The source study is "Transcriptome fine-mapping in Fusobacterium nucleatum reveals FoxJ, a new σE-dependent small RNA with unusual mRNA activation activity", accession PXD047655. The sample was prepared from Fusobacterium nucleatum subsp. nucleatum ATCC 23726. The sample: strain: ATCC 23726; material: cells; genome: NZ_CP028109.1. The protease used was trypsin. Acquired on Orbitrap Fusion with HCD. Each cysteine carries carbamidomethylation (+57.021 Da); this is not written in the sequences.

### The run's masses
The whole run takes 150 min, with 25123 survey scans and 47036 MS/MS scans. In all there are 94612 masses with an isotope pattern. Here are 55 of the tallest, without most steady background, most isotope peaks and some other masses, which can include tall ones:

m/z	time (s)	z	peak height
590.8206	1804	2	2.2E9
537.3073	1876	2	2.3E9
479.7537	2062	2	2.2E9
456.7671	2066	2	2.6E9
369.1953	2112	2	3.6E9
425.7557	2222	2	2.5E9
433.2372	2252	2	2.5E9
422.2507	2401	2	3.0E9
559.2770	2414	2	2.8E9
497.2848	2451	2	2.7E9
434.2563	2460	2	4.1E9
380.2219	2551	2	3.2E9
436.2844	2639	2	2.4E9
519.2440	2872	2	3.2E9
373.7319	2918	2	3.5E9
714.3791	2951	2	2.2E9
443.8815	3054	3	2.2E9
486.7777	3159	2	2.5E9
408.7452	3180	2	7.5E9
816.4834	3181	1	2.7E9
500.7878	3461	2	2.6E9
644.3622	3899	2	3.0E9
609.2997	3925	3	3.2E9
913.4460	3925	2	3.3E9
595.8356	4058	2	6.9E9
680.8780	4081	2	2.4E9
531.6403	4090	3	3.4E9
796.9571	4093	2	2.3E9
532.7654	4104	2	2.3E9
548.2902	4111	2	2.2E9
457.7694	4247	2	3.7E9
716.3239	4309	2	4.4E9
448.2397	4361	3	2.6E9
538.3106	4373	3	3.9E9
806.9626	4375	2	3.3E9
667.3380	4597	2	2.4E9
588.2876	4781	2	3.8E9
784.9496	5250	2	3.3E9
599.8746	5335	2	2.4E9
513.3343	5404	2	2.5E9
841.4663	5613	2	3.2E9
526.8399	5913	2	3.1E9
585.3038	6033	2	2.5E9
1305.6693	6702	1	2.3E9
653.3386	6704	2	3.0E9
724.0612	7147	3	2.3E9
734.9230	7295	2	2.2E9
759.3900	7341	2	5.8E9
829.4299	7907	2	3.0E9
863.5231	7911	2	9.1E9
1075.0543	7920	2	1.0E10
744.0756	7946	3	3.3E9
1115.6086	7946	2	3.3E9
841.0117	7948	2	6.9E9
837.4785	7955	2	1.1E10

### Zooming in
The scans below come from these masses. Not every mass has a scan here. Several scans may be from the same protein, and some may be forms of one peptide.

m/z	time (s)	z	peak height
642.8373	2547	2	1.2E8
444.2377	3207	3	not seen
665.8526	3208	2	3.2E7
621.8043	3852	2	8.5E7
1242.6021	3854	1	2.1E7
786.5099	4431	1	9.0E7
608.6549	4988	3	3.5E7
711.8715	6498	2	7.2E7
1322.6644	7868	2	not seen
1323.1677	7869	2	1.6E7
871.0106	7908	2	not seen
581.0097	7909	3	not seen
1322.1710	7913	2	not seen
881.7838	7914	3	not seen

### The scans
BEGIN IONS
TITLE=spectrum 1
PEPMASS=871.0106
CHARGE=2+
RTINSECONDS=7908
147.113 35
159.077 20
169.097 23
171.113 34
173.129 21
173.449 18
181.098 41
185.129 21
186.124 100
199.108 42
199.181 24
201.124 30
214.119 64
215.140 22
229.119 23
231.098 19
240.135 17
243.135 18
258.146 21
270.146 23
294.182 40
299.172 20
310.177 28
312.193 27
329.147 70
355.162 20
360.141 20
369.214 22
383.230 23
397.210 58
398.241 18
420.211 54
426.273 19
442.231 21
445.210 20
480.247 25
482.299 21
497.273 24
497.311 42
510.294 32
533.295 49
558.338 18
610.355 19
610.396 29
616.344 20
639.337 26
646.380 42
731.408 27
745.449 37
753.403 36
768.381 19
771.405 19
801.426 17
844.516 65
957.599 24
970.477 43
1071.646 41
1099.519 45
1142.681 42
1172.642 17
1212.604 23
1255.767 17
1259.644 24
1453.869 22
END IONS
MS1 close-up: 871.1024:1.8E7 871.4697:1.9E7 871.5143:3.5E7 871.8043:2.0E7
Putative peptide: SSIPTLANIVVIIGSEK (confident)
Ions assigned: 147.113 [y1], 258.146 [y2-H2O], 270.146 [b3-H2O], 294.182 [internal IPT-H2O], 299.172 [internal LAN], 312.193 [internal IPT], 383.230 [internal PTLA], 398.241 [internal ANIV], 420.211 [y4], 426.273 [internal NIVV], 497.273 [internal PTLAN], 533.295 [y5], 610.355 [internal PTLANI], 646.380 [y6], 745.449 [y7], 844.516 [y8], 957.599 [y9], 1071.646 [y10], 1142.681 [y11], 1255.767 [y12], 1453.869 [y14]

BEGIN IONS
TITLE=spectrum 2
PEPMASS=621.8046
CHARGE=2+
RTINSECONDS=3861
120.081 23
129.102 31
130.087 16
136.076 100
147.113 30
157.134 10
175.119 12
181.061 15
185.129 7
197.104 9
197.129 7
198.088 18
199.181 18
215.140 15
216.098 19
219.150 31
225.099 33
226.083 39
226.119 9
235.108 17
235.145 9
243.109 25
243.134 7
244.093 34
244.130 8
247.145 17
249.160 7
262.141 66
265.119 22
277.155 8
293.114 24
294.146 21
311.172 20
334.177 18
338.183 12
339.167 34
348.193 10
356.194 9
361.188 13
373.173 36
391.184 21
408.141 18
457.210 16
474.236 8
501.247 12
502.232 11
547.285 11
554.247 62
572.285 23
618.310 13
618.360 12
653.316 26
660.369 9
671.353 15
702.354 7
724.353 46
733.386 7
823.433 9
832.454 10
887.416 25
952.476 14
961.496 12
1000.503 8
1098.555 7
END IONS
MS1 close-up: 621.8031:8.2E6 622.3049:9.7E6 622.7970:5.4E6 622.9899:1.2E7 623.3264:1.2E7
Putative peptide: QNLYAVYEDK (confident)
Ions assigned: 129.102 [y1-H2O], 130.087 [y1-NH3], 136.076 [immonium Y], 147.113 [y1], 225.099 [b2-H2O], 226.083 [b2-NH3], 235.108 [internal YA], 243.109 [b2], 244.130 [y2-H2O], 249.160 [internal LY-CO], 262.141 [y2], 265.119 [internal YE-CO], 277.155 [internal LY], 293.114 [internal YE], 334.177 [internal YAV], 338.183 [b3-H2O], 339.167 [b3-NH3], 348.193 [internal LYA], 356.194 [b3], 373.173 [y3-H2O], 391.184 [y3], 408.141 [internal YED], 501.247 [b4-H2O], 502.232 [b4-NH3], 554.247 [y4], 572.285 [b5-H2O], 653.316 [y5], 671.353 [b6-H2O], 724.353 [y6], 887.416 [y7], 1000.503 [y8]

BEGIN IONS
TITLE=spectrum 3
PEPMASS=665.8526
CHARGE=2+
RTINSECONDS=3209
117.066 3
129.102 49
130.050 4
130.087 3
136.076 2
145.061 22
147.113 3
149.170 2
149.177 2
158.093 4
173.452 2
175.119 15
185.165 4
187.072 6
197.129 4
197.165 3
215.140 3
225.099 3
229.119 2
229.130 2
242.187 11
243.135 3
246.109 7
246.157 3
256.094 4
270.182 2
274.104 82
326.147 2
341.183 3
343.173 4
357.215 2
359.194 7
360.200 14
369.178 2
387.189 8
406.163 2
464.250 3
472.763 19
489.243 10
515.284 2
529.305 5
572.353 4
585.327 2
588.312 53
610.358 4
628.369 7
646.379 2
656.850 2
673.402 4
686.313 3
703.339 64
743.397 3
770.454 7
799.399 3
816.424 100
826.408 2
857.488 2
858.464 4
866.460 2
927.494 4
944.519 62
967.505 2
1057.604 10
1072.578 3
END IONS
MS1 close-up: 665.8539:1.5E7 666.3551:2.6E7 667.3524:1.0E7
Putative peptide: SGEIKLDVENAR (confident)
Ions assigned: 117.066 [a2], 145.061 [b2], 158.093 [y1-NH3], 175.119 [y1], 187.072 [internal GE], 215.140 [internal EI-CO], 229.119 [internal LD], 229.130 [y2-NH3], 242.187 [internal IK], 243.135 [internal EI], 246.109 [a3], 246.157 [y2], 256.094 [b3-H2O], 274.104 [b3], 343.173 [y3-NH3], 357.215 [internal KLD], 359.194 [a4], 360.200 [y3], 369.178 [b4-H2O], 387.189 [b4], 464.250 [y8-NH3^2+], 472.763 [y8^2+], 489.243 [y4], 515.284 [b5], 529.305 [y9^2+], 588.312 [y5], 610.358 [b6-H2O], 628.369 [b6], 656.850 [p-H2O^2+], 686.313 [y6-NH3], 703.339 [y6], 743.397 [b7], 799.399 [y7-NH3], 816.424 [y7], 927.494 [y8-NH3], 944.519 [y8], 1057.604 [y9]

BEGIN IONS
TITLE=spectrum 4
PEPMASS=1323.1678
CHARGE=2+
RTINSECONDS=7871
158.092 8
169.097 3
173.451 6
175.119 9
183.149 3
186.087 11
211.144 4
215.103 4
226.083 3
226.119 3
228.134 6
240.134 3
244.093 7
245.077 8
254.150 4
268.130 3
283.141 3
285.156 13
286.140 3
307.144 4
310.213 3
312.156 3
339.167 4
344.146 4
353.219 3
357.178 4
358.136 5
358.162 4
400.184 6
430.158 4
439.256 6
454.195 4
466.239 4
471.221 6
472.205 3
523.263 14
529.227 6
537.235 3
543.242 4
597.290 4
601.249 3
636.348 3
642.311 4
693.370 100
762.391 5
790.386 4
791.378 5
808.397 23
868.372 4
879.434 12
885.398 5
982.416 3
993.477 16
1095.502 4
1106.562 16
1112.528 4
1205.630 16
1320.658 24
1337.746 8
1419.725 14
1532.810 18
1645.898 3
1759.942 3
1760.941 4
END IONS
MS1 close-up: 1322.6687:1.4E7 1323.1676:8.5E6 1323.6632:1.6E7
Putative peptide: NAVDELNENILVDVLNAN[Deamidated]GIGGYAR selected as M+1 (fairly confident)
Ions assigned: 158.092 [a2], 175.119 [y1], 186.087 [b2], 215.103 [internal VD], 226.083 [internal NE-H2O], 228.134 [internal LN], 244.093 [internal NE], 245.077 [internal DE], 268.130 [b3-NH3], 285.156 [b3], 286.140 [internal AVD], 339.167 [internal ELN-H2O], 344.146 [internal VDE], 357.178 [internal ELN], 358.136 [internal NEN], 358.162 [internal DEL], 400.184 [b4], 466.239 [y4], 471.221 [internal LNEN], 472.205 [internal DELN], 523.263 [y5], 529.227 [b5], 636.348 [y6], 642.311 [b6], 693.370 [y7], 791.378 [y8-NH3], 808.397 [y8], 868.372 [b8-NH3], 879.434 [y9], 885.398 [b8], 982.416 [b9-NH3], 993.477 [y10], 1095.502 [b10-NH3], 1106.562 [y11], 1112.528 [b10], 1205.630 [y12], 1320.658 [y13], 1419.725 [y14], 1532.810 [y15], 1645.898 [y16], 1759.942 [y17], 1760.941 [y17 isotope]

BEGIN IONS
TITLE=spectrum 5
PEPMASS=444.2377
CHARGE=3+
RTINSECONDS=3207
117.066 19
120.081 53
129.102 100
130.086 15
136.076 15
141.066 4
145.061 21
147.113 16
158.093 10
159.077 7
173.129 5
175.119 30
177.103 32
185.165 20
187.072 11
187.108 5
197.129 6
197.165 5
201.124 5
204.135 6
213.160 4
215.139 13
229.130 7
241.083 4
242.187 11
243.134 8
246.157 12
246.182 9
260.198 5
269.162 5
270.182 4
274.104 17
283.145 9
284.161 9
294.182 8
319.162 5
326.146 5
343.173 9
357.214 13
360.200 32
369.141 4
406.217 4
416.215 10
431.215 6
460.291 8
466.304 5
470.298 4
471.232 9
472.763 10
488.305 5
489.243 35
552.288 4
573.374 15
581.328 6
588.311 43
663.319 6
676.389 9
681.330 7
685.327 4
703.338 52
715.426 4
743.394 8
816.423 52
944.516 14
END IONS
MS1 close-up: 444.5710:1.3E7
The same neutral mass as scan 3, in a different charge state and at about the same time. Recurring here: that scan's y2, y3, y4, y5, y6, y7, y8 and y8^2+.
Putative peptide: SGEIKLDVENAR (confident)
Ions assigned: 117.066 [a2], 145.061 [b2], 158.093 [y1-NH3], 159.077 [internal GE-CO], 175.119 [y1], 187.072 [internal GE], 215.139 [internal EI-CO], 229.130 [y2-NH3], 242.187 [internal IK], 243.134 [internal EI], 246.157 [y2], 274.104 [b3], 343.173 [y3-NH3], 357.214 [internal KLD], 360.200 [y3], 470.298 [internal IKLD], 471.232 [y4-H2O], 472.763 [y8^2+], 489.243 [y4], 588.311 [y5], 685.327 [y6-H2O], 703.338 [y6], 743.394 [b7], 816.423 [y7], 944.516 [y8]

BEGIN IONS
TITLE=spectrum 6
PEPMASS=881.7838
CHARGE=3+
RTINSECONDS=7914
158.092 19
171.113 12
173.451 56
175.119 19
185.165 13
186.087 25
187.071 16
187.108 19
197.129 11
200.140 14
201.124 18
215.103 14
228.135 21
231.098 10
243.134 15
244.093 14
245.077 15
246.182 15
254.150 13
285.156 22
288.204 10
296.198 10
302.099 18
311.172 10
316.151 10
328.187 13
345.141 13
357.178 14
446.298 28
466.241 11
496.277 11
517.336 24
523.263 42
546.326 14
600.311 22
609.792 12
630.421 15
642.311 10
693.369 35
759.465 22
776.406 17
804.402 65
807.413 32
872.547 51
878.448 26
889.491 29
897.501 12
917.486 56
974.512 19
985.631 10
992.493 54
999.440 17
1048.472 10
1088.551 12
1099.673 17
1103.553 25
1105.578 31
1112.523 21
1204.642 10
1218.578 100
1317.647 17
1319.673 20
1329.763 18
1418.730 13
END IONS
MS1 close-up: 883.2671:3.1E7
Putative peptide: NAVDELNENILVDVLNANGIGGYAR (confident)
Ions assigned: 158.092 [a2], 175.119 [y1], 186.087 [b2], 228.135 [internal GIG], 285.156 [b3], 328.187 [internal LVD], 357.178 [internal ELN], 466.241 [y4], 523.263 [y5], 642.311 [b6], 693.369 [y7], 807.413 [y8], 878.448 [y9], 992.493 [y10], 999.440 [b9], 1088.551 [y11-NH3], 1105.578 [y11], 1112.523 [b10], 1204.642 [y12], 1319.673 [y13], 1418.730 [y14]

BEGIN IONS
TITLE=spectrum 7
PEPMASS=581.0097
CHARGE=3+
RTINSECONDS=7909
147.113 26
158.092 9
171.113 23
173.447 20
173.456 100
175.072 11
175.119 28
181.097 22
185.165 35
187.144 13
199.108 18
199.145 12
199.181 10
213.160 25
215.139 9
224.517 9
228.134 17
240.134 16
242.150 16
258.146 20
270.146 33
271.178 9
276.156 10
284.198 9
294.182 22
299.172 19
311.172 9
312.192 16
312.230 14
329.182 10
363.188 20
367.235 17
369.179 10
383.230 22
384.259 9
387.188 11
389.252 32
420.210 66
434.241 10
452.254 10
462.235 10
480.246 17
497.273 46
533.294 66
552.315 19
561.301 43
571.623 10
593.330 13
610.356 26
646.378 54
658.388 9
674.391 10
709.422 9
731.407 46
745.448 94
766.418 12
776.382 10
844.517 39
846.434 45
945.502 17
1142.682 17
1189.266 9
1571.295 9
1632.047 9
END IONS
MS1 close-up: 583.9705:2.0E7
The same neutral mass as scan 1, at another charge and at about the same time. Shared peaks include that scan's y1, y4, y5, y6, y7, y8 and y11.
Putative peptide: SSIPTLANIVVIIGSEK (confident)
Ions assigned: 147.113 [y1], 175.072 [b2], 258.146 [y2-H2O], 270.146 [b3-H2O], 276.156 [y2], 284.198 [internal IIG], 294.182 [internal IPT-H2O], 299.172 [internal LAN], 312.192 [internal IPT], 312.230 [internal IVV], 363.188 [y3], 383.230 [internal PTLA], 387.188 [internal IGSE], 420.210 [y4], 497.273 [internal PTLAN], 533.294 [y5], 610.356 [internal PTLANI], 646.378 [y6], 745.448 [y7], 766.418 [b8-H2O], 844.517 [y8], 1142.682 [y11]
Probably mixed in: SAIGIGALLVDGIGDTLR [z=3] - 175.119 [y1], 329.182 [b4], 389.252 [y3], 561.301 [y5], 731.407 [y7], 846.434 [y8], 945.502 [y9]

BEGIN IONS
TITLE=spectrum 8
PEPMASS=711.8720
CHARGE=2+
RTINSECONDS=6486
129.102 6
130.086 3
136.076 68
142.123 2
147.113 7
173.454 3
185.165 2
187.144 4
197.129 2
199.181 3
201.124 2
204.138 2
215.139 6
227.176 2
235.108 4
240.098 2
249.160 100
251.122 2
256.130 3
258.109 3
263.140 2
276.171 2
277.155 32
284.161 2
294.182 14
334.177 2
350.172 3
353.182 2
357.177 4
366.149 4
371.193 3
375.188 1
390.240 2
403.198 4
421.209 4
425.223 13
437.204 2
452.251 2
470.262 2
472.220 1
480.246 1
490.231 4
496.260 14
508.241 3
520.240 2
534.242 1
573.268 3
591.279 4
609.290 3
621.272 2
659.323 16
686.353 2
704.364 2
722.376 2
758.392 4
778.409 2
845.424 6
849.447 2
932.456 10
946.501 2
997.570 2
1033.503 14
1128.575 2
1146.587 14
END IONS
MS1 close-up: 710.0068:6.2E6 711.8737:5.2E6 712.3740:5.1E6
Putative peptide: YILTSSVYAMFK (confident)
Ions assigned: 129.102 [y1-H2O], 130.086 [y1-NH3], 136.076 [immonium Y], 147.113 [y1], 187.144 [internal LT-CO], 197.129 [internal LT-H2O], 199.181 [internal IL-CO], 215.139 [internal LT], 227.176 [internal IL], 235.108 [internal YA], 249.160 [a2], 263.140 [internal VY], 276.171 [y2-H2O], 277.155 [b2], 294.182 [y2], 334.177 [internal VYA], 350.172 [internal SVY], 366.149 [internal YAM], 375.188 [internal TSSV], 390.240 [b3], 421.209 [internal SVYA], 425.223 [y3], 437.204 [internal SSVY], 496.260 [y4], 659.323 [y5], 758.392 [y6], 845.424 [y7], 932.456 [y8], 1033.503 [y9], 1128.575 [y10-H2O], 1146.587 [y10]

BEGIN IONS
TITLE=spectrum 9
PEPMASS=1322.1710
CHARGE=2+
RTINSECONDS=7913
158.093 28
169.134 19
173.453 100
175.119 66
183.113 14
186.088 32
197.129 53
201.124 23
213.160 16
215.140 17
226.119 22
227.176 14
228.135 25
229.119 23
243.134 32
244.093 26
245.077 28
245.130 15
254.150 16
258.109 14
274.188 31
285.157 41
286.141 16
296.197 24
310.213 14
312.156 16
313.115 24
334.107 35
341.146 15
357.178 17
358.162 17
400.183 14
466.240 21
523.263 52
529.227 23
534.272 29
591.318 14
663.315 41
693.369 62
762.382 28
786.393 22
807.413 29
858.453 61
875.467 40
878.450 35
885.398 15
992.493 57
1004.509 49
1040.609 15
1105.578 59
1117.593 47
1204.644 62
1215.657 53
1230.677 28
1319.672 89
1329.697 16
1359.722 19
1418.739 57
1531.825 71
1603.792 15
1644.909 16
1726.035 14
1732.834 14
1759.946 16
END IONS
Same neutral mass as scan 6, in a different charge state and at about the same time. The peaks in common include scan 6's y7, y8, y9, y10, y11, y12, y13 and y14.
Putative peptide: NAVDELNENILVDVLNANGIGGYAR (confident)
Ions assigned: 158.093 [a2], 175.119 [y1], 186.088 [b2], 213.160 [internal LV], 215.140 [internal EL-CO], 227.176 [internal IL], 228.135 [internal LN], 243.134 [internal EL], 244.093 [internal NE], 245.077 [internal DE], 285.157 [b3], 286.141 [internal AVD], 357.178 [internal ELN], 358.162 [internal DEL], 400.183 [b4], 466.240 [y4], 523.263 [y5], 529.227 [b5], 693.369 [y7], 807.413 [y8], 878.450 [y9], 885.398 [b8], 992.493 [y10], 1105.578 [y11], 1204.644 [y12], 1319.672 [y13], 1418.739 [y14], 1531.825 [y15], 1644.909 [y16]

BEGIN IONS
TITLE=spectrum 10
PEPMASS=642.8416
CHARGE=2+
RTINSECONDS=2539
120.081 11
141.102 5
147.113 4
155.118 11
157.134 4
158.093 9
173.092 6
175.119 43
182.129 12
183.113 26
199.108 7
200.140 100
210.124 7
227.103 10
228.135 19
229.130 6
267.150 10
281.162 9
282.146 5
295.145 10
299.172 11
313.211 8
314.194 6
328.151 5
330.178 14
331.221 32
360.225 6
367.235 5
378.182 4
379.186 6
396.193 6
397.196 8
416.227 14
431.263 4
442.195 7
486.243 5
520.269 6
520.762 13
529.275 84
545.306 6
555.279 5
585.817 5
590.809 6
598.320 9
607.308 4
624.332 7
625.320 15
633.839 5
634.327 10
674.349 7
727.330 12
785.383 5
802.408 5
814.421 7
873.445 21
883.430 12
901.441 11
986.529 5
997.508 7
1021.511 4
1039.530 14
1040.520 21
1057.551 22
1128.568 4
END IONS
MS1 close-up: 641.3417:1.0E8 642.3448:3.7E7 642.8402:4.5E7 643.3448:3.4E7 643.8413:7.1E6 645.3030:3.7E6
Putative peptide: NIPETNIGDRR (fairly confident)
Ions assigned: 158.093 [y1-NH3], 175.119 [y1], 199.108 [internal PE-CO], 200.140 [a2], 210.124 [b2-H2O], 227.103 [internal PE], 228.135 [b2], 313.211 [y2-H2O], 314.194 [y2-NH3], 328.151 [internal PET], 331.221 [y2], 416.227 [y7^2+], 442.195 [internal PETN], 486.243 [y4-NH3], 520.269 [y9-H2O^2+], 520.762 [y9-NH3^2+], 529.275 [y9^2+], 555.279 [b5], 585.817 [y10^2+], 633.839 [p-H2O^2+], 634.327 [p-NH3^2+], 814.421 [y7-NH3], 1039.530 [y9-H2O], 1040.520 [y9-NH3], 1057.551 [y9]

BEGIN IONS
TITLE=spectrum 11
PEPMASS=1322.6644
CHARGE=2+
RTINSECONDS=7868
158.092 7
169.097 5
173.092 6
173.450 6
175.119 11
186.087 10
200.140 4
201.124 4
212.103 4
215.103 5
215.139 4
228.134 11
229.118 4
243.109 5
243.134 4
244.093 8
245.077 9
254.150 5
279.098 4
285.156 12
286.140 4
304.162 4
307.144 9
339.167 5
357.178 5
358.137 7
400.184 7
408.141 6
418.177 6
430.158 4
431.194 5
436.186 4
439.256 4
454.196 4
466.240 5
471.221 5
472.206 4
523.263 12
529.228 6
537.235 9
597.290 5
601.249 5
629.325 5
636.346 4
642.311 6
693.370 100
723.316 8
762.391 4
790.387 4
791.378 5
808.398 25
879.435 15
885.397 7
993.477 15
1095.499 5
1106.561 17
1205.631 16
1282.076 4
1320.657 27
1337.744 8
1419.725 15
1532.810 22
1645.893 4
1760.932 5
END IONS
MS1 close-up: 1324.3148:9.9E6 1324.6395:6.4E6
Against scan 6, the neutral mass is about 0.98 Da heavier. Recurring here: that scan's b2, b3, b6, y1, y4, y5 and y7. Moved by the same mass: that scan's y8 to 808.398, y9 to 879.435, y10 to 993.477, y11 to 1106.561, y12 to 1205.631.
Putative peptide: NAVDELNENILVDVLNAN[Deamidated]GIGGYAR (confident)
Ions assigned: 158.092 [a2], 175.119 [y1], 186.087 [b2], 200.140 [internal LN-CO], 215.103 [internal VD], 215.139 [internal EL-CO], 228.134 [internal LN], 243.134 [internal EL], 244.093 [internal NE], 245.077 [internal DE], 285.156 [b3], 286.140 [internal AVD], 339.167 [internal ELN-H2O], 357.178 [internal ELN], 358.137 [internal NEN], 400.184 [b4], 466.240 [y4], 471.221 [internal LNEN], 472.206 [internal DELN], 523.263 [y5], 529.228 [b5], 636.346 [y6], 642.311 [b6], 693.370 [y7], 808.398 [y8], 879.435 [y9], 885.397 [b8], 993.477 [y10], 1095.499 [b10-NH3], 1106.561 [y11], 1205.631 [y12], 1320.657 [y13], 1419.725 [y14], 1532.810 [y15], 1645.893 [y16]

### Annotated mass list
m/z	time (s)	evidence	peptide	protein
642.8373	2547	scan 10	NIPETNIGDRR	LytR/CpsA/Psr regulator C-terminal domain-containing protein (D5RD61)
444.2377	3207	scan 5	SGEIKLDVENAR	LytR/CpsA/Psr regulator C-terminal domain-containing protein (D5RD61)
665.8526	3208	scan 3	SGEIKLDVENAR	LytR/CpsA/Psr regulator C-terminal domain-containing protein (D5RD61)
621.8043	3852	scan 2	QNLYAVYEDK	LytR/CpsA/Psr regulator C-terminal domain-containing protein (D5RD61)
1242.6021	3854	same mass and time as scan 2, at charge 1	QNLYAVYEDK	LytR/CpsA/Psr regulator C-terminal domain-containing protein (D5RD61)
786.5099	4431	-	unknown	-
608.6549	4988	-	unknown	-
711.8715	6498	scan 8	YILTSSVYAMFK	LytR/CpsA/Psr regulator C-terminal domain-containing protein (D5RD61)
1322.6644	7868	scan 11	NAVDELNENILVDVLNAN[Deamidated]GIGGYAR	LytR/CpsA/Psr regulator C-terminal domain-containing protein (D5RD61)
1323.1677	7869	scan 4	NAVDELNENILVDVLNAN[Deamidated]GIGGYAR selected as M+1	LytR/CpsA/Psr regulator C-terminal domain-containing protein (D5RD61)
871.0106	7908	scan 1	SSIPTLANIVVIIGSEK	LytR/CpsA/Psr regulator C-terminal domain-containing protein (D5RD61)
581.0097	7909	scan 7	SSIPTLANIVVIIGSEK	LytR/CpsA/Psr regulator C-terminal domain-containing protein (D5RD61)
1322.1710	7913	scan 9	NAVDELNENILVDVLNANGIGGYAR	LytR/CpsA/Psr regulator C-terminal domain-containing protein (D5RD61)
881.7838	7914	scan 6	NAVDELNENILVDVLNANGIGGYAR	LytR/CpsA/Psr regulator C-terminal domain-containing protein (D5RD61)

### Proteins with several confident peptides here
- Scans 1, 2, 3, 4, 5, 6, 7, 8, 9, 10 and 11: 6 peptides of LytR/CpsA/Psr regulator C-terminal domain-containing protein (HMPREF0397_1146, D5RD61). These scans cover residues 51-60, 109-143, 150-174 and 230-246 of its 327 residues.